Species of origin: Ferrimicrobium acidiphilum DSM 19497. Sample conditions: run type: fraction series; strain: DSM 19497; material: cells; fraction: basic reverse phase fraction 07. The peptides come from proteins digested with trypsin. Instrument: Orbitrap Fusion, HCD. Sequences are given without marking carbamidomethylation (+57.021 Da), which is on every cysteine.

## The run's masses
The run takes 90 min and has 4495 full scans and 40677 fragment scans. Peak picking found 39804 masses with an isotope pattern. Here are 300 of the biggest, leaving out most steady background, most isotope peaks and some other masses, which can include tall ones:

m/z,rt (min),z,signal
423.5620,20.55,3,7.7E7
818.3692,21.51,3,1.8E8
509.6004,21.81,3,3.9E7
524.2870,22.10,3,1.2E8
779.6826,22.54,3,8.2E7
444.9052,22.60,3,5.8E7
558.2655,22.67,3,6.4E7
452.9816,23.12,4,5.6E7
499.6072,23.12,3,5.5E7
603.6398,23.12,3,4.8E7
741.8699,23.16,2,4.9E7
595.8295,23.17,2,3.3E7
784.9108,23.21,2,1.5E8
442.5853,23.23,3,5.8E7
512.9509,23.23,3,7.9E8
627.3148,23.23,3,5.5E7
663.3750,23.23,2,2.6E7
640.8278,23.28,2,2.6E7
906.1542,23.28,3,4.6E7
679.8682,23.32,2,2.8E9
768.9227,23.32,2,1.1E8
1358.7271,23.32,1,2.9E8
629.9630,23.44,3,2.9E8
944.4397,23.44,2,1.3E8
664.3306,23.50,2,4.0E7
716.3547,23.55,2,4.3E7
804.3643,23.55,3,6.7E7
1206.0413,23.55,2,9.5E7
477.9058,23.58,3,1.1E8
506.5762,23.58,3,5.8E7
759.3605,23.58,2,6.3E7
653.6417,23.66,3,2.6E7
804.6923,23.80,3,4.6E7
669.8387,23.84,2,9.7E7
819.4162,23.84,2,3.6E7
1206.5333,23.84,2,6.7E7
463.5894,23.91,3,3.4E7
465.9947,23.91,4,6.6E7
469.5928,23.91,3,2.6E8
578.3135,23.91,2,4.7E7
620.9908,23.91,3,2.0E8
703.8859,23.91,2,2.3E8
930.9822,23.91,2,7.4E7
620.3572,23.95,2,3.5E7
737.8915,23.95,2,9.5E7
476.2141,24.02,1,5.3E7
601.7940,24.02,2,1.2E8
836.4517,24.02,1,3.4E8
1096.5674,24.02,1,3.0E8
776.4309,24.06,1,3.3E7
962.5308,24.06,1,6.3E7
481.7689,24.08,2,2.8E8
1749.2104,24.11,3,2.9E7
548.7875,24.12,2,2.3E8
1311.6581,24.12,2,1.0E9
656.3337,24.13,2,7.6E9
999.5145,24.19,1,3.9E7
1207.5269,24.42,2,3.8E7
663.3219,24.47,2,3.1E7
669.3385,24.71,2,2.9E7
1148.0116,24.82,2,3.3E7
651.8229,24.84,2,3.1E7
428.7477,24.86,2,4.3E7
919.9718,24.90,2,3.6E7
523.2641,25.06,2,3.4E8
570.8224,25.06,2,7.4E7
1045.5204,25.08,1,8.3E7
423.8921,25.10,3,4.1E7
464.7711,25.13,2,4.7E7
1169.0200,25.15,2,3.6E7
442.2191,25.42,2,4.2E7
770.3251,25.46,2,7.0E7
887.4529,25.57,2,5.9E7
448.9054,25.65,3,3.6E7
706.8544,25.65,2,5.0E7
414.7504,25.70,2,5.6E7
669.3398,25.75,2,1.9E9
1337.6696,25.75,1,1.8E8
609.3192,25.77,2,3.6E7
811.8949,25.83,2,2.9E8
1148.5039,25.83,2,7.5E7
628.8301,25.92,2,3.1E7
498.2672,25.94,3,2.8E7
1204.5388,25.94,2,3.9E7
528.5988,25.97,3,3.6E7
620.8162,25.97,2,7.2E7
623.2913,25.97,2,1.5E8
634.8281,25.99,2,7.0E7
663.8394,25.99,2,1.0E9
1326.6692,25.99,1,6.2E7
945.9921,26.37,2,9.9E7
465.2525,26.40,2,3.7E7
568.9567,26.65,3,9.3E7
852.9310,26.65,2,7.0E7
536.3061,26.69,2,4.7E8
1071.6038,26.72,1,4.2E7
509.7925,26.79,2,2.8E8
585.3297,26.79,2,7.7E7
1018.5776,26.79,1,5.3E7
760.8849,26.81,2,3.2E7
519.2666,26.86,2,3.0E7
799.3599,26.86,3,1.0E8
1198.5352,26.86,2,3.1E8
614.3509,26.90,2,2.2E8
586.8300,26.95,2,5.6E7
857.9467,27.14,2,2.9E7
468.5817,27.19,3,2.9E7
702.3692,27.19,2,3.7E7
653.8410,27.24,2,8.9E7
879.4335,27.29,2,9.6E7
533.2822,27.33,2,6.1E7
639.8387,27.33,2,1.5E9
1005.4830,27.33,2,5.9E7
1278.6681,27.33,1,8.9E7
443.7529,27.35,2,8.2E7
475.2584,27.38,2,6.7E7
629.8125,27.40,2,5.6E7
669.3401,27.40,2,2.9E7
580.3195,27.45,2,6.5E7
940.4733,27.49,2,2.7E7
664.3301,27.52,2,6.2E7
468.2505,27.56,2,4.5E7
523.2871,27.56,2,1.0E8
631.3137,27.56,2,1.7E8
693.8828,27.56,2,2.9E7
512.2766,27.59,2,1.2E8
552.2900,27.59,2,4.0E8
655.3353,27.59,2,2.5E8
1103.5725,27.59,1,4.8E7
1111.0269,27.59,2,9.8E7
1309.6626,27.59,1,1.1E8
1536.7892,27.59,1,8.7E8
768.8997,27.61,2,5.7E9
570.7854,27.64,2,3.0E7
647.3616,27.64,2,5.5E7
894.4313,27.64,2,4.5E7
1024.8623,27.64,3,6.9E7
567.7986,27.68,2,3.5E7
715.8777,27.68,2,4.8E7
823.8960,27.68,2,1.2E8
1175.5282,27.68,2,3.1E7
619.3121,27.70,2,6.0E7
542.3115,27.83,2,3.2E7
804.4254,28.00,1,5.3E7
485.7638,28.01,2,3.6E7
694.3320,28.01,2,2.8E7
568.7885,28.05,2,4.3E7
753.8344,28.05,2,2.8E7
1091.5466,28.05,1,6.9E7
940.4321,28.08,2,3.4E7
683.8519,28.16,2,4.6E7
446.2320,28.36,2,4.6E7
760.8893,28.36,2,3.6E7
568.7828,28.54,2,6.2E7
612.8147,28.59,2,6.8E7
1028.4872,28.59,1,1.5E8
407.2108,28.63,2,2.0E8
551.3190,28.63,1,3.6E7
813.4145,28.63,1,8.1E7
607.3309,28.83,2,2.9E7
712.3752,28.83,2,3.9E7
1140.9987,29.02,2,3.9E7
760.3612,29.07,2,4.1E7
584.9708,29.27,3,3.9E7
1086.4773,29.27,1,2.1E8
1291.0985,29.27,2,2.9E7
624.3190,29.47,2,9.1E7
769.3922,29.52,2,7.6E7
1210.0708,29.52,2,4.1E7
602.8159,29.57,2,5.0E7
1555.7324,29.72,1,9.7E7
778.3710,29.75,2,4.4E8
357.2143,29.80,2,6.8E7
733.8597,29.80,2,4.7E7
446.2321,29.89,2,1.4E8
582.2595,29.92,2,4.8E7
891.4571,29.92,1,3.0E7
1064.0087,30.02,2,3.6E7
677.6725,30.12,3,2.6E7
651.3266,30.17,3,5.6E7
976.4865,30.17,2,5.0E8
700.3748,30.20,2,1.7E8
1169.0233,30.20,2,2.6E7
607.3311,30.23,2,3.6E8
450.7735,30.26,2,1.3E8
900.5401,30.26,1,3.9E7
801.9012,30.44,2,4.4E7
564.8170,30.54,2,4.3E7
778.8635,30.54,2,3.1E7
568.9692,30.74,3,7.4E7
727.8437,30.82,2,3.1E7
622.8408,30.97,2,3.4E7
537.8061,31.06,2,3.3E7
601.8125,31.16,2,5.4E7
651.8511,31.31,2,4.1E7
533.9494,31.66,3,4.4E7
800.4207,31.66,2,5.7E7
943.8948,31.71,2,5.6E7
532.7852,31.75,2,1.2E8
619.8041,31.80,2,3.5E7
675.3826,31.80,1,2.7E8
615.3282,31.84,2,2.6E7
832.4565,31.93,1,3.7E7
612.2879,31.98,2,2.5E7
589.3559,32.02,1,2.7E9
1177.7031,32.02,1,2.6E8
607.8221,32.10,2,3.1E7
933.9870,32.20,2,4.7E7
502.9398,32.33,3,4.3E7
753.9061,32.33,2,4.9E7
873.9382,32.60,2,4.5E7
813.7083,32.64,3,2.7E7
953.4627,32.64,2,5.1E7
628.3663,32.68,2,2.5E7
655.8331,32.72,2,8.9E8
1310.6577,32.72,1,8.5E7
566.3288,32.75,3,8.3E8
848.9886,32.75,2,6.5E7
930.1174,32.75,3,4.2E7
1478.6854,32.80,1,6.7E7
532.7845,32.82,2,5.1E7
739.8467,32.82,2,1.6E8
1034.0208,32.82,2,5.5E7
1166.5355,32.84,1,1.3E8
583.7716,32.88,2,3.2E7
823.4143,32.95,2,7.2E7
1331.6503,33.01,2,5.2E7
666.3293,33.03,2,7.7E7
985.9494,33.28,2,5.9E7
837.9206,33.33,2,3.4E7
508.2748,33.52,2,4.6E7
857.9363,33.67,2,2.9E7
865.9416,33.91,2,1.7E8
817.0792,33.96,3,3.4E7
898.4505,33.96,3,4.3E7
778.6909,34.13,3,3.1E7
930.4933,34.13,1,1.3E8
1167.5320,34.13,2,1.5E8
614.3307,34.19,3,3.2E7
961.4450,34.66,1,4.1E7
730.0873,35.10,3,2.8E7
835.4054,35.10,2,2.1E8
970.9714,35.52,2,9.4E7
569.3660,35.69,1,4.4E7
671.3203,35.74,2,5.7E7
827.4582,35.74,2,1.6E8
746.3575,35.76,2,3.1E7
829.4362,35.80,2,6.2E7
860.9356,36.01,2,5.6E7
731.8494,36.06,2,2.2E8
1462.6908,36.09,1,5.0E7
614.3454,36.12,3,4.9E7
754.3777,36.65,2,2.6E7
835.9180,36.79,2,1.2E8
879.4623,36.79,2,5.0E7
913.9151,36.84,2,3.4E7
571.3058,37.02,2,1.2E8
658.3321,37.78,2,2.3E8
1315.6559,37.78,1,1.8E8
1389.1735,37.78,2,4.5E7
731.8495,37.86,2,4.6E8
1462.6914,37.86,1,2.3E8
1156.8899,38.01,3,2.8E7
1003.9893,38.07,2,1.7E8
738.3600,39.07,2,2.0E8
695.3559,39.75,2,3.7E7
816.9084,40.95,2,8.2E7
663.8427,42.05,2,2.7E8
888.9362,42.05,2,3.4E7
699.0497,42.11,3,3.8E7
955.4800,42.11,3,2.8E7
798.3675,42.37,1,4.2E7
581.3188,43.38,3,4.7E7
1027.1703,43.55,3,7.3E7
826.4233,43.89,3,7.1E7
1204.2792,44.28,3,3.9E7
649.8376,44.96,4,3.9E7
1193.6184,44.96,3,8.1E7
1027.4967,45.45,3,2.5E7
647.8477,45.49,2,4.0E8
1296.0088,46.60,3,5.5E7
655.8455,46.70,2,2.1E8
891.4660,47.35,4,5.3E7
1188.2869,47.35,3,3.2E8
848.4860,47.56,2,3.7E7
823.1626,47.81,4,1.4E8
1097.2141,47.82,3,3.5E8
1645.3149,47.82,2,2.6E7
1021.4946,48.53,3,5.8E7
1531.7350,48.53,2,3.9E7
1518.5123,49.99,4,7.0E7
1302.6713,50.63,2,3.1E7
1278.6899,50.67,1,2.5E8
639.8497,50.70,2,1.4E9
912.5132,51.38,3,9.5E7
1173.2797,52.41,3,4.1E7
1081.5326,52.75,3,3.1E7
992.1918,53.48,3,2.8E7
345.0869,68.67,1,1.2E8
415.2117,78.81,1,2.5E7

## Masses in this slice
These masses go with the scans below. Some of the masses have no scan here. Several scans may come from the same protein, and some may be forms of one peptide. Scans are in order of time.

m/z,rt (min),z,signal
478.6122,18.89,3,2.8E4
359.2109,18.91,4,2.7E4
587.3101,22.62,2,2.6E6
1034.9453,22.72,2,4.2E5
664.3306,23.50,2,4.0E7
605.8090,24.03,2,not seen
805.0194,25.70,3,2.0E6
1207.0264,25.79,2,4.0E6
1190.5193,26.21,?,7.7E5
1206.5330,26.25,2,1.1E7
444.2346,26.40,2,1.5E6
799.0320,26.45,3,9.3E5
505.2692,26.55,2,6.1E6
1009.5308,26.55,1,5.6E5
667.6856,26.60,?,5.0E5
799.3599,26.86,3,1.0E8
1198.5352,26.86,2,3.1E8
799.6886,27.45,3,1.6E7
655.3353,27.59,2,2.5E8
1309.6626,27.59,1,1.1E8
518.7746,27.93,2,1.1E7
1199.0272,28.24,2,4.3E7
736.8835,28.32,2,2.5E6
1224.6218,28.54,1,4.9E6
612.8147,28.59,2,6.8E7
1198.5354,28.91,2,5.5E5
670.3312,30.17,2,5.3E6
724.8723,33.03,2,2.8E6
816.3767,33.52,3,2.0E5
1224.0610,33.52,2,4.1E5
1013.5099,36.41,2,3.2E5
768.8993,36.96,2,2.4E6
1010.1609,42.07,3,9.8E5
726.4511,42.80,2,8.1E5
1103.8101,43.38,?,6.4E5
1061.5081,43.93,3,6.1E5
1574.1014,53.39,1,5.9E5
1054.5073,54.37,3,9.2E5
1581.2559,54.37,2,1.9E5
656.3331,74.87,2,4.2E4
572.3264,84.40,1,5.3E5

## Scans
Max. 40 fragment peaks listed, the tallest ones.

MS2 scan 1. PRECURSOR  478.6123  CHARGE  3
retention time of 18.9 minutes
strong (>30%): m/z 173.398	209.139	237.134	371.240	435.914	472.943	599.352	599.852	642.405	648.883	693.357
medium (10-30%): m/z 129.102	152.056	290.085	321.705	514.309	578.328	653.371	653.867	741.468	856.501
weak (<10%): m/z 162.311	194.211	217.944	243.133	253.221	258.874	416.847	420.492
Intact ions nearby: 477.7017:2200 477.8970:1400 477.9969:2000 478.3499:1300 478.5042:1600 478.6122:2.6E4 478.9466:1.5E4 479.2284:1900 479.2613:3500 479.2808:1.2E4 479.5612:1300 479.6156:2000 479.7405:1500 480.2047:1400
Ions assigned:
| m/z | ion |
|---|---|
| 642.405 | y6 |
| 321.705 | y6++ |
| 741.468 | y7 |
| 371.240 | y7++ |
| 856.501 | y8 |
| 599.352 | y11++ |
| 648.883 | y12++ |
| 237.134 | b2 |
| 578.328 | b5 |
| 693.357 | b6 |
| 129.102 | y1-H2O |
| 209.139 | a2 |
| 243.133 | int(EI) |
| 599.852 | y11++ 13C |
Candidate: HVEIVDVGKRPGK
How sure: 90%
Source protein: uroporphyrinogen-III C-methyltransferase (nasF, A0A0D8FYQ2)

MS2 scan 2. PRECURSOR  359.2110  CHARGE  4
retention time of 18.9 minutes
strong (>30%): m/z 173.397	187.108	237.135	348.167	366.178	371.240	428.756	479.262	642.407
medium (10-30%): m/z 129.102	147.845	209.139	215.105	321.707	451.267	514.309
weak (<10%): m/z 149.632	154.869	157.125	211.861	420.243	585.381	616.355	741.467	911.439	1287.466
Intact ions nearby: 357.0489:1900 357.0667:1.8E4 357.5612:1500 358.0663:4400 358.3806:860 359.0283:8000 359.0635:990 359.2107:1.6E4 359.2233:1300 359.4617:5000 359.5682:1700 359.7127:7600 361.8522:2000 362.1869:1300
Same neutral mass as scan 1, at another charge and at about the same time. Recurring here: that scan's b2, y6, y6++ and y7++.
Ions assigned:
| m/z | ion |
|---|---|
| 585.381 | y5 |
| 642.407 | y6 |
| 321.707 | y6++ |
| 371.240 | y7++ |
| 428.756 | y8++ |
| 237.135 | b2 |
| 366.178 | b3 |
| 479.262 | b4 |
| 129.102 | y1-H2O |
| 187.108 | y2-NH3 |
| 420.243 | y8-NH3++ |
| 348.167 | b3-H2O |
| 209.139 | a2 |
| 451.267 | a4 |
| 215.105 | int(VD) |
Candidate: HVEIVDVGKRPGK
How sure: 99%
Source protein: uroporphyrinogen-III C-methyltransferase (nasF, A0A0D8FYQ2)

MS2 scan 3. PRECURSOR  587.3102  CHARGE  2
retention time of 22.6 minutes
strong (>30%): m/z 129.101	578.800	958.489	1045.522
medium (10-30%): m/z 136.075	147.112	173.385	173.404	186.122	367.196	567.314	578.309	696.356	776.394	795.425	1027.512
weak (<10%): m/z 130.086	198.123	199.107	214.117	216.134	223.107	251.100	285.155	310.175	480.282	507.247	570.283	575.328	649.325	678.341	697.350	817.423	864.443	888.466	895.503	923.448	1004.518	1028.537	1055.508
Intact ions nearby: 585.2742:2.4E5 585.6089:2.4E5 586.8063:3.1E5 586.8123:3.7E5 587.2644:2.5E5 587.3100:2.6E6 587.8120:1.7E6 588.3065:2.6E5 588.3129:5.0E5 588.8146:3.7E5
Ions assigned:
| m/z | ion |
|---|---|
| 147.112 | y1 |
| 310.175 | y2 |
| 367.196 | y3 |
| 480.282 | y4 |
| 567.314 | y5 |
| 696.356 | y6 |
| 795.425 | y7 |
| 958.489 | y8 |
| 1045.522 | y9 |
| 216.134 | b2 |
| 864.443 | b8 |
| 1027.512 | b9 |
| 129.101 | y1-H2O |
| 130.086 | y1-NH3 |
| 678.341 | y6-H2O |
| 198.123 | b2-H2O |
| 199.107 | b2-NH3 |
| 578.309 | p-H2O++ |
| 578.800 | p-NH3++ |
| 136.075 | immonium Y |
Candidate: KSYVESIGYK
How sure: 99%
Source protein: Periplasmic oligopeptide-binding protein (oppA, A0A0D8FXN5)

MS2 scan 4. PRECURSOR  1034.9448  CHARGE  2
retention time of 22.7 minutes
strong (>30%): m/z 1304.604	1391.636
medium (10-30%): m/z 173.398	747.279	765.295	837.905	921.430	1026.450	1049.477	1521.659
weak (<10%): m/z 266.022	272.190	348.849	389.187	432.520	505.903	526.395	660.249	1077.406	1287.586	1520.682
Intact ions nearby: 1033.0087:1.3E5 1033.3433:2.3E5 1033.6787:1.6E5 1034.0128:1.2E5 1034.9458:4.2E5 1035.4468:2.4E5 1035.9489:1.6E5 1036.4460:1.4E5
Ions assigned:
| m/z | ion |
|---|---|
| 921.430 | y9 |
| 1049.477 | y11 |
| 1304.604 | y14 |
| 1391.636 | y15 |
| 1520.682 | y16 |
| 389.187 | b4 |
| 765.295 | b7 |
| 1287.586 | y14-NH3 |
| 660.249 | b6-H2O |
| 747.279 | b7-H2O |
| 1026.450 | p-NH3++ |
Candidate: GVMTCESPGTGATNCGAGVSR
How sure: 90%
Source protein: Periplasmic oligopeptide-binding protein (oppA, A0A0D8FXN5)

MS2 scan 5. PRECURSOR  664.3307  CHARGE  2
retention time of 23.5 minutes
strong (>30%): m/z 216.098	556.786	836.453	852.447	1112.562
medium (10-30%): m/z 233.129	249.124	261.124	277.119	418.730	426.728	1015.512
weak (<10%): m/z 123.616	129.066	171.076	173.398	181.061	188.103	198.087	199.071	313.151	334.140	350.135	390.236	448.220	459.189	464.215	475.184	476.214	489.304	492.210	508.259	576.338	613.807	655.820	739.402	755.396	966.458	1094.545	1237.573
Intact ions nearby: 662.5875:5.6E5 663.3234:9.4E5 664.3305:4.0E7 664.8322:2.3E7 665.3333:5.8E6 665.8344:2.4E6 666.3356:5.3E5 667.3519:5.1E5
Ions assigned:
| m/z | ion |
|---|---|
| 390.236 | y4 |
| 489.304 | y5 |
| 576.338 | y6 |
| 739.402 | y7 |
| 852.447 | y8 |
| 426.728 | y8++ |
| 1015.512 | y9 |
| 508.259 | y9++ |
| 1112.562 | y10 |
| 556.786 | y10++ |
| 613.807 | y11++ |
| 216.098 | b2 |
| 313.151 | b3 |
| 476.214 | b4 |
| 1094.545 | y10-H2O |
| 198.087 | b2-H2O |
| 199.071 | b2-NH3 |
| 459.189 | b4-NH3 |
| 188.103 | a2 |
| 448.220 | a4 |
| 655.820 | p-NH3++ |
| 233.129 | int(PY-CO) |
| 249.124 | int(YP[+15.9949]-CO) |
| 261.124 | int(PY) |
| 277.119 | int(YP[+15.9949]) |
Candidate: TNPYP[+15.9949]YSVTAAK
How sure: 70%
Source protein: Periplasmic oligopeptide-binding protein (oppA, A0A0D8FXN5), if the peptide is right

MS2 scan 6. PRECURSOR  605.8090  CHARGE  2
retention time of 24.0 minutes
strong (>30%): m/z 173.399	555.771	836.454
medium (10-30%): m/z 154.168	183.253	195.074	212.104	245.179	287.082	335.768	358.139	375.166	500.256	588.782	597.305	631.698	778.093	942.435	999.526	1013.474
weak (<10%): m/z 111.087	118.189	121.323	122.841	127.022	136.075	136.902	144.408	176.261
Ions assigned:
| m/z | ion |
|---|---|
| 836.454 | y8 |
| 999.526 | y9 |
| 500.256 | y9++ |
| 212.104 | b2 |
| 375.166 | b3 |
| 195.074 | b2-NH3 |
| 358.139 | b3-NH3 |
| 597.305 | p-NH3++ |
| 136.075 | immonium Y |
Candidate: NPYPYSVTAAK
How sure: 40%
Source protein: Periplasmic oligopeptide-binding protein (oppA, A0A0D8FXN5), if the peptide is right

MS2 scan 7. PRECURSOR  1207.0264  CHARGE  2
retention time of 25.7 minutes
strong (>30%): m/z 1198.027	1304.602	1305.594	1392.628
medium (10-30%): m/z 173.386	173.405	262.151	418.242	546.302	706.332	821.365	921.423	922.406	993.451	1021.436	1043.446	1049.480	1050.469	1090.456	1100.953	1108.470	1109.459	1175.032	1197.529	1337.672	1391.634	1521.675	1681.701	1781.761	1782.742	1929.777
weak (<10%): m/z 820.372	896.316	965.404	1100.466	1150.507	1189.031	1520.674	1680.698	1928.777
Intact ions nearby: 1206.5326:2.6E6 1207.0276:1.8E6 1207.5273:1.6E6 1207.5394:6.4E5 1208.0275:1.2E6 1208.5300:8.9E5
Ions assigned:
| m/z | ion |
|---|---|
| 262.151 | y2 |
| 418.242 | y4 |
| 546.302 | y6 |
| 706.332 | y7 |
| 821.365 | y8 |
| 922.406 | y9 |
| 993.451 | y10 |
| 1050.469 | y11 |
| 1305.594 | y14 |
| 1392.628 | y15 |
| 1521.675 | y16 |
| 1681.701 | y17 |
| 1782.742 | y18 |
| 1929.777 | y19 |
| 965.404 | y19++ |
| 1043.446 | y21++ |
| 1100.953 | y22++ |
| 1021.436 | b9 |
| 1108.470 | b10 |
| 1090.456 | b10-H2O |
| 1175.032 | p-CH4SO++ |
| 1198.027 | p-H2O++ |
Candidate: LVN[+0.9840]GVM[+15.9949]TCESPGTGATN[+0.9840]CGAGVSR
How sure: 90%
Source protein: Periplasmic oligopeptide-binding protein (oppA, A0A0D8FXN5)

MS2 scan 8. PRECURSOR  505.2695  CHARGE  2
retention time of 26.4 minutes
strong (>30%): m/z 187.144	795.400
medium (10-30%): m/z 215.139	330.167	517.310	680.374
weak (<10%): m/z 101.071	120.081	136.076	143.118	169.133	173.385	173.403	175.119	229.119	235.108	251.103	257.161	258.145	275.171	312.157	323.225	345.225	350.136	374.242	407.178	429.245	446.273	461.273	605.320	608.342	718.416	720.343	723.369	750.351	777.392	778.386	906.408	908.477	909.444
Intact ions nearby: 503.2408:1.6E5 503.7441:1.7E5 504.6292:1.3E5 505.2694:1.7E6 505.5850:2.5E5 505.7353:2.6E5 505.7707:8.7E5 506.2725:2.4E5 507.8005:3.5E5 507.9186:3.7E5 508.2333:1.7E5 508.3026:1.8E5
Ions assigned:
| m/z | ion |
|---|---|
| 175.119 | y1 |
| 345.225 | y3 |
| 446.273 | y4 |
| 517.310 | y5 |
| 680.374 | y6 |
| 795.400 | y7 |
| 908.477 | y8 |
| 215.139 | b2 |
| 330.167 | b3 |
| 429.245 | y4-NH3 |
| 777.392 | y7-H2O |
| 312.157 | b3-H2O |
| 187.144 | a2 |
| 229.119 | int(LD) |
| 235.108 | int(YA) |
| 350.136 | int(DYA) |
| 136.076 | immonium Y |
Candidate: TLDYATGLR
How sure: 99%
Source protein: 1,2-epoxyphenylacetyl-CoA isomerase (paaG1, A0A0D8FU83)

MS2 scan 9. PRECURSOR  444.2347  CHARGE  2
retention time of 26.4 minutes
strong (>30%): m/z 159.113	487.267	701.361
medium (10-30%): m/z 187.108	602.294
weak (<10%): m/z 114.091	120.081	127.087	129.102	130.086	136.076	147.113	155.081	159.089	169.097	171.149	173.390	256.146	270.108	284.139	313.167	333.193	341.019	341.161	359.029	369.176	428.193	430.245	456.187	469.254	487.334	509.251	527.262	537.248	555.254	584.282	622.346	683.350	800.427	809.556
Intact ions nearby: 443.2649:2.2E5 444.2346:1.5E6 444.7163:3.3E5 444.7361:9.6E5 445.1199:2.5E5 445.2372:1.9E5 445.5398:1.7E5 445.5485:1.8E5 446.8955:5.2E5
Ions assigned:
| m/z | ion |
|---|---|
| 147.113 | y1 |
| 333.193 | y2 |
| 430.245 | y3 |
| 487.267 | y4 |
| 602.294 | y5 |
| 701.361 | y6 |
| 800.427 | y7 |
| 187.108 | b2 |
| 129.102 | y1-H2O |
| 130.086 | y1-NH3 |
| 469.254 | y4-H2O |
| 584.282 | y5-H2O |
| 683.350 | y6-H2O |
| 169.097 | b2-H2O |
| 159.113 | a2 |
| 127.087 | int(GP-CO) |
| 155.081 | int(GP) |
| 256.146 | int(PW-CO) |
| 270.108 | int(DGP) |
| 284.139 | int(PW) |
| 341.161 | int(GPW) |
| 369.176 | int(VDGP) |
| 456.187 | int(DGPW) |
| 159.089 | immonium W |
Candidate: SVVDGPWK
How sure: 99%
Source protein: Periplasmic oligopeptide-binding protein (oppA, A0A0D8FXN5)

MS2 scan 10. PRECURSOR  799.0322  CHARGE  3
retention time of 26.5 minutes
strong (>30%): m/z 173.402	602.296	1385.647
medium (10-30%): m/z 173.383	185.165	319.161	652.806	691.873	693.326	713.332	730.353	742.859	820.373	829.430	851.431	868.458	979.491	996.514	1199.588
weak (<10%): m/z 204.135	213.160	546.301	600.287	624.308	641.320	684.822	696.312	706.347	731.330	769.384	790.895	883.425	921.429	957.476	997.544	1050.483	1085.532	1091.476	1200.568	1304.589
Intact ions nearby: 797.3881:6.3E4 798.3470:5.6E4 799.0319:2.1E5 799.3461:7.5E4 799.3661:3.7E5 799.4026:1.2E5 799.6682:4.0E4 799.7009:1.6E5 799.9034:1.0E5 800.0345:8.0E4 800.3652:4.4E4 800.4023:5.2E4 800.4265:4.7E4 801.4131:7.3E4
Against scan 4, this peptide measures about 326.20 Da heavier. Recurring here: scan 4's y9 and y14. Shifted by that mass: that scan's b7 to 1091.476 (b10 here).
Ions assigned:
| m/z | ion |
|---|---|
| 546.301 | y6 |
| 820.373 | y8 |
| 921.429 | y9 |
| 1304.589 | y14 |
| 652.806 | y14++ |
| 696.312 | y15++ |
| 213.160 | b2 |
| 1091.476 | b10 |
| 185.165 | a2 |
Candidate: LVNGVMTCESPGTGATNCGAGVSR
How sure: 90%
Source protein: Periplasmic oligopeptide-binding protein (oppA, A0A0D8FXN5)
Likely also present: IVGENQQVQPWDGK (2+), giving y2 204.135, y3 319.161, y5 602.296, y6 730.353, b7 769.384, b8 868.458, y8 957.476, b9 996.514, y9 1085.532, y10 1199.588, y12 1385.647

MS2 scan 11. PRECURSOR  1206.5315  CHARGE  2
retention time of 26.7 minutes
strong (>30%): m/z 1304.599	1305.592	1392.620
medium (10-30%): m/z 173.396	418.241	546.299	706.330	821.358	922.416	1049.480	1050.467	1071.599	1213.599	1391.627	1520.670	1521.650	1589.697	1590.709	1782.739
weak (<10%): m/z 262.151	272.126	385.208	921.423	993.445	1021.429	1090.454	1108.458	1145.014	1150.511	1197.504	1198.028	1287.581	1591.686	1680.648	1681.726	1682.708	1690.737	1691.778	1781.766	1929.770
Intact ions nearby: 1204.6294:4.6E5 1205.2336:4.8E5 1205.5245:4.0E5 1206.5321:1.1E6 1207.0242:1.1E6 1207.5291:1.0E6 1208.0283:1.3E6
Compared with scan 7, the neutral mass is about 0.99 Da lighter. Shared peaks include that scan's b9, b10, y2, y4, y6 and y7. Shifted by that mass: scan 7's y9 to 921.423, y11 to 1049.480, y14 to 1304.599, y15 to 1391.627, y16 to 1520.670.
Ions assigned:
| m/z | ion |
|---|---|
| 262.151 | y2 |
| 418.241 | y4 |
| 546.299 | y6 |
| 706.330 | y7 |
| 921.423 | y9 |
| 1049.480 | y11 |
| 1150.511 | y12 |
| 1304.599 | y14 |
| 1391.627 | y15 |
| 1520.670 | y16 |
| 1781.766 | y18 |
| 385.208 | b4 |
| 1021.429 | b9 |
| 1108.458 | b10 |
| 1287.581 | y14-NH3 |
| 1090.454 | b10-H2O |
| 1198.028 | p-NH3++ |
| 272.126 | int(VN[+0.9840]G) |
| 1305.592 | y14 13C |
| 1392.620 | y15 13C |
Candidate: LVN[+0.9840]GVM[+15.9949]TCESPGTGATNCGAGVSR
How sure: 70%
Close rivals: LVNGVM[+15.9949]TCESPGTGATN[+0.9840]CGAGVSR (confidence 30%)
Source protein: Periplasmic oligopeptide-binding protein (oppA, A0A0D8FXN5)

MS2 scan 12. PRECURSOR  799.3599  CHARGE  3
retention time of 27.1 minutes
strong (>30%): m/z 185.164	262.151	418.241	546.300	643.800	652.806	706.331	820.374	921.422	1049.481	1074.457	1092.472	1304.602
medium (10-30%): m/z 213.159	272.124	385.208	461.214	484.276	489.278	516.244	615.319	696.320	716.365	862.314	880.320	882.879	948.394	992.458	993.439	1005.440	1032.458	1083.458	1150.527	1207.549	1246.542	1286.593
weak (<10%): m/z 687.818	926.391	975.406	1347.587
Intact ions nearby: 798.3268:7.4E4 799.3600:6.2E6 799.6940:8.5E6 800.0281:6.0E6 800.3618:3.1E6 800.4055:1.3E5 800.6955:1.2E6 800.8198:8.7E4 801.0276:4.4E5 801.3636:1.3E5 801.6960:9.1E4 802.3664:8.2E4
Against scan 10, the neutral mass is about 0.98 Da heavier. Shared peaks include that scan's b2, y6, y8, y9, y14, y14++ and y15++. Shifted by that mass: scan 10's b10 to 1092.472.
Ions assigned:
| m/z | ion |
|---|---|
| 262.151 | y2 |
| 418.241 | y4 |
| 489.278 | y5 |
| 546.300 | y6 |
| 706.331 | y7 |
| 820.374 | y8 |
| 921.422 | y9 |
| 461.214 | y9++ |
| 992.458 | y10 |
| 1049.481 | y11 |
| 1150.527 | y12 |
| 1207.549 | y13 |
| 1304.602 | y14 |
| 652.806 | y14++ |
| 696.320 | y15++ |
| 213.159 | b2 |
| 385.208 | b4 |
| 484.276 | b5 |
| 615.319 | b6 |
| 716.365 | b7 |
| 1005.440 | b9 |
| 1092.472 | b10 |
| 1246.542 | b12 |
| 1347.587 | b13 |
| 1032.458 | y11-NH3 |
| 1286.593 | y14-H2O |
| 643.800 | y14-H2O++ |
| 948.394 | y19-NH3++ |
| 1083.458 | y22-H2O++ |
| 1074.457 | b10-H2O |
| 185.164 | a2 |
| 272.124 | int(VN[+0.9840]G) |
Candidate: LVN[+0.9840]GVMTCESPGTGATNCGAGVSR
How sure: 95%
Source protein: Periplasmic oligopeptide-binding protein (oppA, A0A0D8FXN5)

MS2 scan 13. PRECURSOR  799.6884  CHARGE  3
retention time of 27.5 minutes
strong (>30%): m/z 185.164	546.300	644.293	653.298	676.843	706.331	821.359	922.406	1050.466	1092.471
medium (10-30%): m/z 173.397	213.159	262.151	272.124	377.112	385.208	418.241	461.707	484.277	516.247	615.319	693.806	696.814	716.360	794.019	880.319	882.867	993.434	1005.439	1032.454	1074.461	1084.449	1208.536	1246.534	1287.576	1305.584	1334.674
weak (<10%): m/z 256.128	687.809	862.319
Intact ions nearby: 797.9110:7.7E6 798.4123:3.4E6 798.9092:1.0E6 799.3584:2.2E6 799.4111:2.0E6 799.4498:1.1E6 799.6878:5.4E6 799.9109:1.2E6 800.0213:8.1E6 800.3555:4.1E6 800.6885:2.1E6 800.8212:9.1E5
Against scan 12, the neutral mass is about 0.99 Da heavier. The peaks in common include scan 12's b6, b7, b9, b10, y2, y4, y6 and y7. Moved by the same mass, divided by the ion's charge: scan 12's y8 to 821.359, y9 to 922.406, y9++ to 461.707, y10 to 993.434, y11 to 1050.466.
Ions assigned:
| m/z | ion |
|---|---|
| 262.151 | y2 |
| 418.241 | y4 |
| 546.300 | y6 |
| 706.331 | y7 |
| 821.359 | y8 |
| 922.406 | y9 |
| 461.707 | y9++ |
| 993.434 | y10 |
| 1050.466 | y11 |
| 1208.536 | y13 |
| 1305.584 | y14 |
| 653.298 | y14++ |
| 696.814 | y15++ |
| 213.159 | b2 |
| 385.208 | b4 |
| 484.277 | b5 |
| 615.319 | b6 |
| 716.360 | b7 |
| 1005.439 | b9 |
| 1092.471 | b10 |
| 1032.454 | y11-H2O |
| 1287.576 | y14-H2O |
| 644.293 | y14-H2O++ |
| 687.809 | y15-H2O++ |
| 882.867 | y18-H2O++ |
| 1084.449 | y22-NH3++ |
| 1074.461 | b10-H2O |
| 185.164 | a2 |
| 794.019 | p-NH3+++ |
| 256.128 | int(PGT) |
| 272.124 | int(VN[+0.9840]G) |
| 377.112 | int(CES) |
Candidate: LVN[+0.9840]GVMTCESPGTGATN[+0.9840]CGAGVSR
How sure: 95%
Source protein: Periplasmic oligopeptide-binding protein (oppA, A0A0D8FXN5)

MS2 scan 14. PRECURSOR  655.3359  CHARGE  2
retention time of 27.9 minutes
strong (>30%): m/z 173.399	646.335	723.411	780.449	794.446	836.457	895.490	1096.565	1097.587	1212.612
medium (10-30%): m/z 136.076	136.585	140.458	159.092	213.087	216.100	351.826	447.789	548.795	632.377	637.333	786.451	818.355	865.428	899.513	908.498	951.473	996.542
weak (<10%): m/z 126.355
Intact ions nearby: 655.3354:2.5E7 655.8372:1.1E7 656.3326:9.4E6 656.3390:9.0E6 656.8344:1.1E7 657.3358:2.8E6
Ions assigned:
| m/z | ion |
|---|---|
| 723.411 | y7 |
| 794.446 | y8 |
| 895.490 | y9 |
| 996.542 | y10 |
| 1097.587 | y11 |
| 1212.612 | y12 |
| 213.087 | b2 |
| 646.335 | p-H2O++ |
| 136.076 | immonium Y |
Candidate: PDTTTAGAVSVYK
How sure: 99%
Source protein: Periplasmic oligopeptide-binding protein (oppA, A0A0D8FXN5)

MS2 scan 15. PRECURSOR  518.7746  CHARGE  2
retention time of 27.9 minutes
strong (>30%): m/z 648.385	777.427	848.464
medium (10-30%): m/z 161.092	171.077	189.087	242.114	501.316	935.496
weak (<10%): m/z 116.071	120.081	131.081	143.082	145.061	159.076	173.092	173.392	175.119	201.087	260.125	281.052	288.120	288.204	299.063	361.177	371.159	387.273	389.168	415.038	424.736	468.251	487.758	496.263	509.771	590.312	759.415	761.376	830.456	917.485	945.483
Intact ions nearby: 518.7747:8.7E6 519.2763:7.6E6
Ions assigned:
| m/z | ion |
|---|---|
| 175.119 | y1 |
| 288.204 | y2 |
| 387.273 | y3 |
| 501.316 | y4 |
| 648.385 | y5 |
| 777.427 | y6 |
| 848.464 | y7 |
| 424.736 | y7++ |
| 935.496 | y8 |
| 468.251 | y8++ |
| 189.087 | b2 |
| 260.125 | b3 |
| 389.168 | b4 |
| 759.415 | y6-H2O |
| 830.456 | y7-H2O |
| 917.485 | y8-H2O |
| 171.077 | b2-H2O |
| 242.114 | b3-H2O |
| 371.159 | b4-H2O |
| 161.092 | a2 |
| 509.771 | p-H2O++ |
| 131.081 | int(SA-CO) |
| 159.076 | int(SA) |
| 173.092 | int(AE-CO) |
| 201.087 | int(AE) |
| 288.120 | int(SAE) |
| 120.081 | immonium F |
Candidate: TSAEFNVLR
How sure: 99%
Source protein: Periplasmic oligopeptide-binding protein (oppA, A0A0D8FXN5)

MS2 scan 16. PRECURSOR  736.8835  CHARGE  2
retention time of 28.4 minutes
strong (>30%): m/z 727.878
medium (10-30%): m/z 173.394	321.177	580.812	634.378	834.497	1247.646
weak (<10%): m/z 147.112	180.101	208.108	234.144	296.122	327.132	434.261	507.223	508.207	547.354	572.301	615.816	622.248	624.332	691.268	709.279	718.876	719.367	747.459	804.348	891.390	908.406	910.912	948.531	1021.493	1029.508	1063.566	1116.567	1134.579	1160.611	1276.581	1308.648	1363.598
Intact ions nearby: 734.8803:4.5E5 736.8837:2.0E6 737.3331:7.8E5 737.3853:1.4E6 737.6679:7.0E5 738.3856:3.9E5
Ions assigned:
| m/z | ion |
|---|---|
| 147.112 | y1 |
| 234.144 | y2 |
| 321.177 | y3 |
| 434.261 | y4 |
| 547.354 | y5 |
| 634.378 | y6 |
| 747.459 | y7 |
| 834.497 | y8 |
| 948.531 | y9 |
| 1063.566 | y10 |
| 1160.611 | y11 |
| 580.812 | y11++ |
| 1247.646 | y12 |
| 624.332 | y12++ |
| 572.301 | y11-NH3++ |
| 615.816 | y12-NH3++ |
| 208.108 | b2-H2O |
| 296.122 | b3-NH3 |
| 507.223 | b5-H2O |
| 508.207 | b5-NH3 |
| 622.248 | b6-NH3 |
| 709.279 | b7-NH3 |
| 908.406 | b9-H2O |
| 1021.493 | b10-H2O |
| 1134.579 | b11-H2O |
| 1308.648 | b13-H2O |
| 727.878 | p-H2O++ |
| 327.132 | int(PDN) |
Candidate: QPSPDNSISLISSK
How sure: 99%
Source protein: Periplasmic oligopeptide-binding protein (oppA, A0A0D8FXN5)

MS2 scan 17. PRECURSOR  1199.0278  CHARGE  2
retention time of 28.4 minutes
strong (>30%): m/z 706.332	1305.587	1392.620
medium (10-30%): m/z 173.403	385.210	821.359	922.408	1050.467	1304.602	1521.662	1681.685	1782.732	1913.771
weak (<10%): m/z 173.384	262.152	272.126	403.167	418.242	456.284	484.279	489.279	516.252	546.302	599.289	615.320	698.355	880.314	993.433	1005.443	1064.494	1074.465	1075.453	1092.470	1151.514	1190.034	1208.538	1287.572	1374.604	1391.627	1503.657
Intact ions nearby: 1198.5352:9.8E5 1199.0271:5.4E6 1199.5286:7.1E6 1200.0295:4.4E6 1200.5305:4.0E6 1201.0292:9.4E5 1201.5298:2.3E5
The same neutral mass as scan 13, at another charge. Recurring here: that scan's y4, y6, y7, y8, y9, y11, y13 and y14.
Ions assigned:
| m/z | ion |
|---|---|
| 262.152 | y2 |
| 418.242 | y4 |
| 489.279 | y5 |
| 546.302 | y6 |
| 706.332 | y7 |
| 821.359 | y8 |
| 922.408 | y9 |
| 1050.467 | y11 |
| 1151.514 | y12 |
| 1208.538 | y13 |
| 1305.587 | y14 |
| 1392.620 | y15 |
| 1521.662 | y16 |
| 1681.685 | y17 |
| 1782.732 | y18 |
| 1913.771 | y19 |
| 385.210 | b4 |
| 484.279 | b5 |
| 615.320 | b6 |
| 1005.443 | b9 |
| 1092.470 | b10 |
| 1287.572 | y14-H2O |
| 1374.604 | y15-H2O |
| 1503.657 | y16-H2O |
| 698.355 | b7-H2O |
| 1074.465 | b10-H2O |
| 1075.453 | b10-NH3 |
| 456.284 | a5 |
| 1190.034 | p-H2O++ |
| 272.126 | int(VN[+0.9840]G) |
| 403.167 | int(N[+0.9840]GVM) |
Candidate: LVN[+0.9840]GVMTCESPGTGATN[+0.9840]CGAGVSR
How sure: 90%
Source protein: Periplasmic oligopeptide-binding protein (oppA, A0A0D8FXN5)

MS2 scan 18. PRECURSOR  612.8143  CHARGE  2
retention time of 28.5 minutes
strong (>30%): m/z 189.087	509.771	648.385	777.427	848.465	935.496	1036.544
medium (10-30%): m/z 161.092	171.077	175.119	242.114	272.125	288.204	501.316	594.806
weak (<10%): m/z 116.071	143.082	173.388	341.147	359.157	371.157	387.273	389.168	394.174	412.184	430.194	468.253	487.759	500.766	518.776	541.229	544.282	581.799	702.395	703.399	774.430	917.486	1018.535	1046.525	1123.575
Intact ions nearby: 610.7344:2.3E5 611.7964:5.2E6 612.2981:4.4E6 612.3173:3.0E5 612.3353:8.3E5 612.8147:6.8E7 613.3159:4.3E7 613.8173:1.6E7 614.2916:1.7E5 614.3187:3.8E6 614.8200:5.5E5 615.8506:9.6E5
Compared with scan 15, the neutral mass is about 188.08 Da heavier. Shared peaks include scan 15's y2, y3, y4, y5, y6, y7, y8 and y8++. Shifted by that mass, divided by the ion's charge: that scan's y7++ to 518.776 (y9++ here).
Ions assigned:
| m/z | ion |
|---|---|
| 175.119 | y1 |
| 288.204 | y2 |
| 387.273 | y3 |
| 501.316 | y4 |
| 648.385 | y5 |
| 777.427 | y6 |
| 848.465 | y7 |
| 935.496 | y8 |
| 468.253 | y8++ |
| 1036.544 | y9 |
| 518.776 | y9++ |
| 1123.575 | y10 |
| 189.087 | b2 |
| 917.486 | y8-H2O |
| 1018.535 | y9-H2O |
| 509.771 | y9-H2O++ |
| 171.077 | b2-H2O |
| 272.125 | b3-H2O |
| 359.157 | b4-H2O |
| 430.194 | b5-H2O |
| 161.092 | a2 |
| 389.168 | int(TSAE) |
Candidate: TSTSAEFNVLR
How sure: 99%
Source protein: Periplasmic oligopeptide-binding protein (oppA, A0A0D8FXN5)

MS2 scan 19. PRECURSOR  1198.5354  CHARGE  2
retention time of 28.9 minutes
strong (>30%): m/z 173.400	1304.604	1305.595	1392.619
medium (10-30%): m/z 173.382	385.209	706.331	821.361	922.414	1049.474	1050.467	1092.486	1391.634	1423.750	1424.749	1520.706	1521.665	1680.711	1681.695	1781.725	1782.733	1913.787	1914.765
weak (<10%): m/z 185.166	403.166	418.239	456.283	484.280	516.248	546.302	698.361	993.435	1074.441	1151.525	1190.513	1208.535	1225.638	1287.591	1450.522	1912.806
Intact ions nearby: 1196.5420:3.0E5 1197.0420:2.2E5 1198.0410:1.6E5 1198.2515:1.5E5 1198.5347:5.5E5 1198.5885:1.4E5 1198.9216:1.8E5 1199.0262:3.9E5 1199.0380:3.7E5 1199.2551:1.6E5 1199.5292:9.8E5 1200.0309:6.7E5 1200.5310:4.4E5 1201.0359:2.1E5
The same neutral mass as scan 12, in a different charge state, but 2 min later. A modification may sit on another residue here, which would move the fragments between the two sites. Shared peaks include scan 12's y4, y6 and y7.
Ions assigned:
| m/z | ion |
|---|---|
| 418.239 | y4 |
| 546.302 | y6 |
| 706.331 | y7 |
| 821.361 | y8 |
| 922.414 | y9 |
| 993.435 | y10 |
| 1050.467 | y11 |
| 1151.525 | y12 |
| 1208.535 | y13 |
| 1305.595 | y14 |
| 1392.619 | y15 |
| 1521.665 | y16 |
| 1681.695 | y17 |
| 1782.733 | y18 |
| 1913.787 | y19 |
| 1190.513 | y13-H2O |
| 1287.591 | y14-H2O |
| 698.361 | b7-NH3 |
| 185.166 | a2 |
Candidate: LVNGVMTCESPGTGATN[+0.9840]CGAGVSR
How sure: 99%
Source protein: Periplasmic oligopeptide-binding protein (oppA, A0A0D8FXN5)

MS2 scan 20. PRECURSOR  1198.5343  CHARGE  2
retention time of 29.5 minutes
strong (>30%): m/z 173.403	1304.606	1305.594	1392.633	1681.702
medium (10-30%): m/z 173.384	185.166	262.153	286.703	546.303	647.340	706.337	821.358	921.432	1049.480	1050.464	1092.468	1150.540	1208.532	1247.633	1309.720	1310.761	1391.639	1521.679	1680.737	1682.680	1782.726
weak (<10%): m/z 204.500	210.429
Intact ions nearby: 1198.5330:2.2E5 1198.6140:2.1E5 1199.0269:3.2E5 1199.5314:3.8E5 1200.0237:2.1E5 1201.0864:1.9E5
The same precursor as scan 19. Recurring here: scan 19's y8, y11, y13, y14, y15, y16, y17 and y18.
Ions assigned:
| m/z | ion |
|---|---|
| 262.153 | y2 |
| 546.303 | y6 |
| 706.337 | y7 |
| 821.358 | y8 |
| 1050.464 | y11 |
| 1208.532 | y13 |
| 1305.594 | y14 |
| 1392.633 | y15 |
| 1521.679 | y16 |
| 1681.702 | y17 |
| 1782.726 | y18 |
| 1092.468 | y22++ |
| 185.166 | a2 |
Candidate: LVNGVMTCESPGTGATN[+0.9840]CGAGVSR
How sure: 85%
Source protein: Periplasmic oligopeptide-binding protein (oppA, A0A0D8FXN5)

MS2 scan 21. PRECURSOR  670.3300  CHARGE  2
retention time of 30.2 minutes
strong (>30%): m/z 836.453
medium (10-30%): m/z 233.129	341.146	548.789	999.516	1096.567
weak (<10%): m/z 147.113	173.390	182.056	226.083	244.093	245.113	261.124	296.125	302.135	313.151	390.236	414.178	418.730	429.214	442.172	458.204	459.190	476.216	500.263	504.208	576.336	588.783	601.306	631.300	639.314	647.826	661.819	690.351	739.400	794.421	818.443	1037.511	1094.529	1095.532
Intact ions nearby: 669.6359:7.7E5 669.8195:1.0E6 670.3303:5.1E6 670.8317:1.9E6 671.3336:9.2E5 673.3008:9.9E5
Ions assigned:
| m/z | ion |
|---|---|
| 147.113 | y1 |
| 390.236 | y4 |
| 576.336 | y6 |
| 739.400 | y7 |
| 836.453 | y8 |
| 418.730 | y8++ |
| 999.516 | y9 |
| 500.263 | y9++ |
| 1096.567 | y10 |
| 548.789 | y10++ |
| 244.093 | b2 |
| 341.146 | b3 |
| 504.208 | b4 |
| 818.443 | y8-H2O |
| 226.083 | b2-H2O |
| 313.151 | a3 |
| 476.216 | a4 |
| 661.819 | p-NH3++ |
| 233.129 | int(PY-CO) |
| 261.124 | int(PY) |
Candidate: [+27.9949]-TNPYPYSVTAAK
How sure: 90%
Source protein: Periplasmic oligopeptide-binding protein (oppA, A0A0D8FXN5)

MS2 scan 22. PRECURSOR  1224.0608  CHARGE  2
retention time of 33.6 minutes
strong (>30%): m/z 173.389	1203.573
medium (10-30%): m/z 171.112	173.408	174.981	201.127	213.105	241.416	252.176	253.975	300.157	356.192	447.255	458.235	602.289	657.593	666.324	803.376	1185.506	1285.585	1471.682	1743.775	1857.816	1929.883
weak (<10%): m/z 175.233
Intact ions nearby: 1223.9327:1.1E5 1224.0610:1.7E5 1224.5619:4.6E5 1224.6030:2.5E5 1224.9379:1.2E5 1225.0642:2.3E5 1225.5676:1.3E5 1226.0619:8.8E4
Ions assigned:
| m/z | ion |
|---|---|
| 447.255 | y5 |
| 1285.585 | y12 |
| 1471.682 | y14 |
| 1743.775 | y17 |
| 1857.816 | y18 |
| 356.192 | b3 |
| 201.127 | y2-NH3 |
Candidate: NLQYANGNTSVTQEMDAYASAAK
How sure: 90%
Source protein: Periplasmic oligopeptide-binding protein (oppA, A0A0D8FXN5)

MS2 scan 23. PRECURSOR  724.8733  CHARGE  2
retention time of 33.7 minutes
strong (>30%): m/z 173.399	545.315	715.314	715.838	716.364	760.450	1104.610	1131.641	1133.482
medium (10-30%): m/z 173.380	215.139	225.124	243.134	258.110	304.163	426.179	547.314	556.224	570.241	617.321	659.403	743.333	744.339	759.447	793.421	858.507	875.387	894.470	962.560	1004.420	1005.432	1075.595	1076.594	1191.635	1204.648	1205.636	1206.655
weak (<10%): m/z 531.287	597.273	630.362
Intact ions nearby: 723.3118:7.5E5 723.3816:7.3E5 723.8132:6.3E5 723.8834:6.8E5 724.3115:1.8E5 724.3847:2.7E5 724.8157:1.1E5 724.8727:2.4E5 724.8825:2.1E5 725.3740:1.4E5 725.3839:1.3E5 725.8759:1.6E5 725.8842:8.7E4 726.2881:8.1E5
Ions assigned: -
Candidate: unidentified

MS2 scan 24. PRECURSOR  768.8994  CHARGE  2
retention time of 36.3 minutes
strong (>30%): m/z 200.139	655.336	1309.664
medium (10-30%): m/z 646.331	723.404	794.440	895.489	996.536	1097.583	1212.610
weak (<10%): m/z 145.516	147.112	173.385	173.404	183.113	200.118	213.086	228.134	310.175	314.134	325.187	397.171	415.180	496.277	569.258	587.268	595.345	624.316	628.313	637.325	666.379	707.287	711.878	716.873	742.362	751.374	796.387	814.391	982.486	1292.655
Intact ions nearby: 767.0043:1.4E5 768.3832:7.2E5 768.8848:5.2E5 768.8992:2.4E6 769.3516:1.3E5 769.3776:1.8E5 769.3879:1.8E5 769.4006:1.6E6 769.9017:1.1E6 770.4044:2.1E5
Against scan 14, the neutral mass is about 227.13 Da heavier. Recurring here: scan 14's y7, y8, y9, y10, y11 and y12.
Ions assigned:
| m/z | ion |
|---|---|
| 147.112 | y1 |
| 310.175 | y2 |
| 496.277 | y4 |
| 595.345 | y5 |
| 666.379 | y6 |
| 723.404 | y7 |
| 794.440 | y8 |
| 895.489 | y9 |
| 996.536 | y10 |
| 1097.583 | y11 |
| 1212.610 | y12 |
| 1309.664 | y13 |
| 655.336 | y13++ |
| 711.878 | y14++ |
| 228.134 | b2 |
| 325.187 | b3 |
| 814.391 | b8 |
| 646.331 | y13-H2O++ |
| 796.387 | b8-H2O |
| 200.139 | a2 |
| 213.086 | int(PD) |
| 314.134 | int(PDT) |
| 415.180 | int(PDTT) |
| 587.268 | int(PDTTTA) |
Candidate: NLPDTTTAGAVSVYK
How sure: 99%
Source protein: Periplasmic oligopeptide-binding protein (oppA, A0A0D8FXN5)

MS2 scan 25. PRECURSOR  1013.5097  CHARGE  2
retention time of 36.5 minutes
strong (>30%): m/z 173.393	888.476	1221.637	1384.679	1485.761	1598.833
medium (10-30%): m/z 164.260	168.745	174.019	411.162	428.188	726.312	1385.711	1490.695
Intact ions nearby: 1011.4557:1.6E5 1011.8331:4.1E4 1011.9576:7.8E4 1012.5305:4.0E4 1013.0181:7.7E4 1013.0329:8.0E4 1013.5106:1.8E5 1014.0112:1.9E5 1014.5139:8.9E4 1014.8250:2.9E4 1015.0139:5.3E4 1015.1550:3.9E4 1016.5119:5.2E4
Ions assigned:
| m/z | ion |
|---|---|
| 888.476 | y8 |
| 1221.637 | y11 |
| 1384.679 | y12 |
| 1485.761 | y13 |
| 1598.833 | y14 |
| 428.188 | b5 |
| 411.162 | b5-NH3 |
Candidate: AGNNAITYGYLPVTDLSQ[+0.9840]K
How sure: 80%
Source protein: Periplasmic oligopeptide-binding protein (oppA, A0A0D8FXN5), if the peptide is right

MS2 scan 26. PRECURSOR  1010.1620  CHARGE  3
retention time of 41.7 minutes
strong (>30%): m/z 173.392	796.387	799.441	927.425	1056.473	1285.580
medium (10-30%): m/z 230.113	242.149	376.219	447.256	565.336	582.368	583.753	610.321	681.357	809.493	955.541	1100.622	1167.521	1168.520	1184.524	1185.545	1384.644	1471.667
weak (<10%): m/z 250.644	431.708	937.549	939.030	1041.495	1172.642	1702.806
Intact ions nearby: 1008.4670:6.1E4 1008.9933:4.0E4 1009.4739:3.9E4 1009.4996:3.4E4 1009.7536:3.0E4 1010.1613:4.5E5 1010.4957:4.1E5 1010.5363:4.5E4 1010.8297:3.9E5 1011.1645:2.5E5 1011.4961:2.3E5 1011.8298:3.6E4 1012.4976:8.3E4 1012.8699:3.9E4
Relative to scan 22, the neutral mass is about 581.36 Da heavier. Recurring here: that scan's y5, y12 and y14. Shifted by that mass: that scan's b3 to 937.549 (b9 here).
Ions assigned:
| m/z | ion |
|---|---|
| 376.219 | y4 |
| 447.256 | y5 |
| 610.321 | y6 |
| 681.357 | y7 |
| 796.387 | y8 |
| 927.425 | y9 |
| 1056.473 | y10 |
| 1184.524 | y11 |
| 1285.580 | y12 |
| 1384.644 | y13 |
| 1471.667 | y14 |
| 242.149 | b3 |
| 582.368 | b6 |
| 809.493 | b8 |
| 937.549 | b9 |
| 1100.622 | b10 |
| 1167.521 | y11-NH3 |
| 583.753 | y11-H2O++ |
| 565.336 | b6-NH3 |
| 230.113 | int(TQ) |
| 1168.520 | y11-NH3 13C |
Candidate: GLALNLNLQYANGNTSVTQEMDAYASAAK
How sure: 99%
Source protein: Periplasmic oligopeptide-binding protein (oppA, A0A0D8FXN5)

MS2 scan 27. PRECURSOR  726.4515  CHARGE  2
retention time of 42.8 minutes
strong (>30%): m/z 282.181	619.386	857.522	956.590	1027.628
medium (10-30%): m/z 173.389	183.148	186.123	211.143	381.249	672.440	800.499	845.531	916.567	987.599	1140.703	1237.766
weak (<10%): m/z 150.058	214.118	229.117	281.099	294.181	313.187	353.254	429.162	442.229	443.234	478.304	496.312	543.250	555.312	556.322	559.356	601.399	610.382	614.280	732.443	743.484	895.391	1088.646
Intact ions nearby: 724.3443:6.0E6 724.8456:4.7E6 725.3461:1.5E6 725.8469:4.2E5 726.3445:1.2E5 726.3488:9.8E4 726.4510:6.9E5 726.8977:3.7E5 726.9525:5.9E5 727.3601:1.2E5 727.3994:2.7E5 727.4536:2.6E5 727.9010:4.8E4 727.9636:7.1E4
Ions assigned:
| m/z | ion |
|---|---|
| 559.356 | y5 |
| 672.440 | y6 |
| 743.484 | y7 |
| 800.499 | y8 |
| 857.522 | y9 |
| 956.590 | y10 |
| 1027.628 | y11 |
| 1140.703 | y12 |
| 1237.766 | y13 |
| 619.386 | y13++ |
| 496.312 | b5 |
| 610.382 | y13-H2O++ |
| 294.181 | b3-H2O |
| 478.304 | b5-H2O |
| 183.148 | int(PI-CO) |
| 211.143 | int(PI) |
| 214.118 | int(VGG) |
| 282.181 | int(PIA) |
| 381.249 | int(PIAV) |
Candidate: LTPIAVGGALGTLLR
How sure: 99%
Source protein: Fluoride-specific ion channel FluC (crcB2, A0A0D8FX88)
Likely also present: YSNTAALMLLLSR (2+), giving y6 732.443, y7 845.531, y8 916.567, y9 987.599, y10 1088.646

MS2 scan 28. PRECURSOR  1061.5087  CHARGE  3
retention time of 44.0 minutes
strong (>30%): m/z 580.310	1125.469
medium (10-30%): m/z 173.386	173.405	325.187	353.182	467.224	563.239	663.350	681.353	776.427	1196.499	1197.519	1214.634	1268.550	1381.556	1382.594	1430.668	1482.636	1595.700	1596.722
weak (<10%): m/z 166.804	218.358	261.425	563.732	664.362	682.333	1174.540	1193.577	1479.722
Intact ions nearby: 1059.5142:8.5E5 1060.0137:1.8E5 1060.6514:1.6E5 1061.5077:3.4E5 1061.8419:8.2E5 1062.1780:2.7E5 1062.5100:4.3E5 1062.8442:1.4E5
Ions assigned:
| m/z | ion |
|---|---|
| 1125.469 | y10 |
| 563.239 | y10++ |
| 1196.499 | y11 |
| 1482.636 | y14 |
| 1595.700 | y15 |
| 353.182 | b4 |
| 467.224 | b5 |
| 580.310 | b6 |
| 681.353 | b7 |
| 663.350 | b7-H2O |
| 776.427 | b8-H2O |
| 325.187 | a4 |
Candidate: [-17.0265]-QAGINITLSSASFNTVITNAAPCTSSQASCK
How sure: 90%
Source protein: Periplasmic oligopeptide-binding protein (oppA, A0A0D8FXN5)

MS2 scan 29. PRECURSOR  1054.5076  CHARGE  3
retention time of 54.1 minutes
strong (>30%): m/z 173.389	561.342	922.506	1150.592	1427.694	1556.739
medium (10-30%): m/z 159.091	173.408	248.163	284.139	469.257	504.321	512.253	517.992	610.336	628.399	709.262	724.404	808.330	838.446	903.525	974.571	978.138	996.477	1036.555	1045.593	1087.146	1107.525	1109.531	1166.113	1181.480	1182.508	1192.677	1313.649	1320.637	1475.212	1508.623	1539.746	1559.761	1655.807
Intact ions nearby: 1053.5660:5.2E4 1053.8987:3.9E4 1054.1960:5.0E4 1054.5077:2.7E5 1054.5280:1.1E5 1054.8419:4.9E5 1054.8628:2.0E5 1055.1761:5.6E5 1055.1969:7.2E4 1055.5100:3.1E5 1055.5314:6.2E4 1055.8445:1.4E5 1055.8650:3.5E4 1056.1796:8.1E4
Ions assigned:
| m/z | ion |
|---|---|
| 504.321 | y4 |
| 561.342 | y5 |
| 724.404 | y6 |
| 922.506 | y8 |
| 1036.555 | y9 |
| 1150.592 | y10 |
| 1313.649 | y11 |
| 1427.694 | y12 |
| 1556.739 | y13 |
| 1655.807 | y14 |
| 610.336 | b5 |
| 838.446 | b7 |
| 1320.637 | b11 |
| 284.139 | int(PW) |
| 512.253 | int(PWID) |
| 159.091 | immonium W |
Candidate: VNPWIDLGFDYWVENYNNPTYGPLFK
How sure: 99%
Source protein: Periplasmic oligopeptide-binding protein (oppA, A0A0D8FXN5)

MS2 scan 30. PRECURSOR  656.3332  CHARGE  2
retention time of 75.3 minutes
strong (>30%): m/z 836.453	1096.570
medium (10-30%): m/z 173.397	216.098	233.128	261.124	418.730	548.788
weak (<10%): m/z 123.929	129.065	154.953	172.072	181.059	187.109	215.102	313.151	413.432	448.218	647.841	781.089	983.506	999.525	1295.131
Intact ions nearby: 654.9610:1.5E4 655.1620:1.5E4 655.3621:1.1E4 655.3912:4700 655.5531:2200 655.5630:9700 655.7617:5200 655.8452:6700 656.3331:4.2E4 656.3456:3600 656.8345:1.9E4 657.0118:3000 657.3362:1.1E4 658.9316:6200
Compared with scan 21, the neutral mass is about 27.99 Da lighter. Recurring here: scan 21's y8, y8++, y9, y10 and y10++. Moved by the same mass: that scan's b2 to 216.098, b3 to 313.151.
Ions assigned:
| m/z | ion |
|---|---|
| 836.453 | y8 |
| 418.730 | y8++ |
| 999.525 | y9 |
| 1096.570 | y10 |
| 548.788 | y10++ |
| 216.098 | b2 |
| 313.151 | b3 |
| 187.109 | int(SV) |
| 233.128 | int(PY-CO) |
| 261.124 | int(PY) |
Candidate: TNPYPYSVTAAK
How sure: 90%
Source protein: Periplasmic oligopeptide-binding protein (oppA, A0A0D8FXN5)

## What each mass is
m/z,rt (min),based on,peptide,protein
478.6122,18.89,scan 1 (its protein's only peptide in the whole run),HVEIVDVGKRPGK,nasF (rests on one peptide)
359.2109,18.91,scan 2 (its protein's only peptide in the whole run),HVEIVDVGKRPGK,nasF (rests on one peptide)
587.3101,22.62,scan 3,KSYVESIGYK,oppA
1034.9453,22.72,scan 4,GVMTCESPGTGATNCGAGVSR,oppA
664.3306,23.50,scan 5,TNPYP[+15.9949]YSVTAAK (uncertain),"oppA, if the peptide is right"
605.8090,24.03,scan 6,NPYPYSVTAAK (only a guess),"oppA, if the peptide is right"
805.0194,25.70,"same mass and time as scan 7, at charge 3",LVN[+0.9840]GVM[+15.9949]TCESPGTGATN[+0.9840]CGAGVSR,oppA
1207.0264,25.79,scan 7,LVN[+0.9840]GVM[+15.9949]TCESPGTGATN[+0.9840]CGAGVSR,oppA
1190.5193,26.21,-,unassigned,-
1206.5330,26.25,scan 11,LVN[+0.9840]GVM[+15.9949]TCESPGTGATNCGAGVSR (site uncertain),oppA
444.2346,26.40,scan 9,SVVDGPWK,oppA
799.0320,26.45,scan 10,LVNGVMTCESPGTGATNCGAGVSR,oppA
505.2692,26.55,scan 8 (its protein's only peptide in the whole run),TLDYATGLR,paaG1 (rests on one peptide)
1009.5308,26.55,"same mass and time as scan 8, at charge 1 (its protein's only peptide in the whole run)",TLDYATGLR,paaG1 (rests on one peptide)
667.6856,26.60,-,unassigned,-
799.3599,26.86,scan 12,LVN[+0.9840]GVMTCESPGTGATNCGAGVSR,oppA
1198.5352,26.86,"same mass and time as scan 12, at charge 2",LVN[+0.9840]GVMTCESPGTGATNCGAGVSR,oppA
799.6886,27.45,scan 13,LVN[+0.9840]GVMTCESPGTGATN[+0.9840]CGAGVSR,oppA
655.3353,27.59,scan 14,PDTTTAGAVSVYK,oppA
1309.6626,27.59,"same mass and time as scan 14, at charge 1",PDTTTAGAVSVYK,oppA
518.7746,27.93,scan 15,TSAEFNVLR,oppA
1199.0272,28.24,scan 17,LVN[+0.9840]GVMTCESPGTGATN[+0.9840]CGAGVSR,oppA
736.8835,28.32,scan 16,QPSPDNSISLISSK,oppA
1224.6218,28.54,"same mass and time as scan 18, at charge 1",TSTSAEFNVLR,oppA
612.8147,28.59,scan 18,TSTSAEFNVLR,oppA
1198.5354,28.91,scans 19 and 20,LVNGVMTCESPGTGATN[+0.9840]CGAGVSR,oppA
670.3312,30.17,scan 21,[+27.9949]-TNPYPYSVTAAK,oppA
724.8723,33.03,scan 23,unassigned,-
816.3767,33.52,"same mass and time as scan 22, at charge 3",NLQYANGNTSVTQEMDAYASAAK,oppA
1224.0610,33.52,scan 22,NLQYANGNTSVTQEMDAYASAAK,oppA
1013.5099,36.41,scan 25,AGNNAITYGYLPVTDLSQ[+0.9840]K (uncertain),"oppA, if the peptide is right"
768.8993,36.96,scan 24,NLPDTTTAGAVSVYK,oppA
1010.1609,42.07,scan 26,GLALNLNLQYANGNTSVTQEMDAYASAAK,oppA
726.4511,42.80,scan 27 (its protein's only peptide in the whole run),LTPIAVGGALGTLLR,crcB2 (rests on one peptide)
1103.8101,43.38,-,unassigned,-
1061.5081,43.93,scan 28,[-17.0265]-QAGINITLSSASFNTVITNAAPCTSSQASCK,oppA
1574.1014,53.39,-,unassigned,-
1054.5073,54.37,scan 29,VNPWIDLGFDYWVENYNNPTYGPLFK,oppA
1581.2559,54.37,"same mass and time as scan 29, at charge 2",VNPWIDLGFDYWVENYNNPTYGPLFK,oppA
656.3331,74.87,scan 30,TNPYPYSVTAAK,oppA
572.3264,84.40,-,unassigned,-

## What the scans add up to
- Scans 3, 4, 7, 9, 10, 11, 12, 13, 14, 15, 16, 17, 18, 19, 20, 21, 22, 24, 26, 28, 29 and 30: 14 peptides of Periplasmic oligopeptide-binding protein (oppA, A0A0D8FXN5). These scans cover residues 228-242, 261-268, 303-313, 332-367, 415-426, 436-519 and 592-605 of its 626 residues. Scans 5, 6 and 25 may belong here too.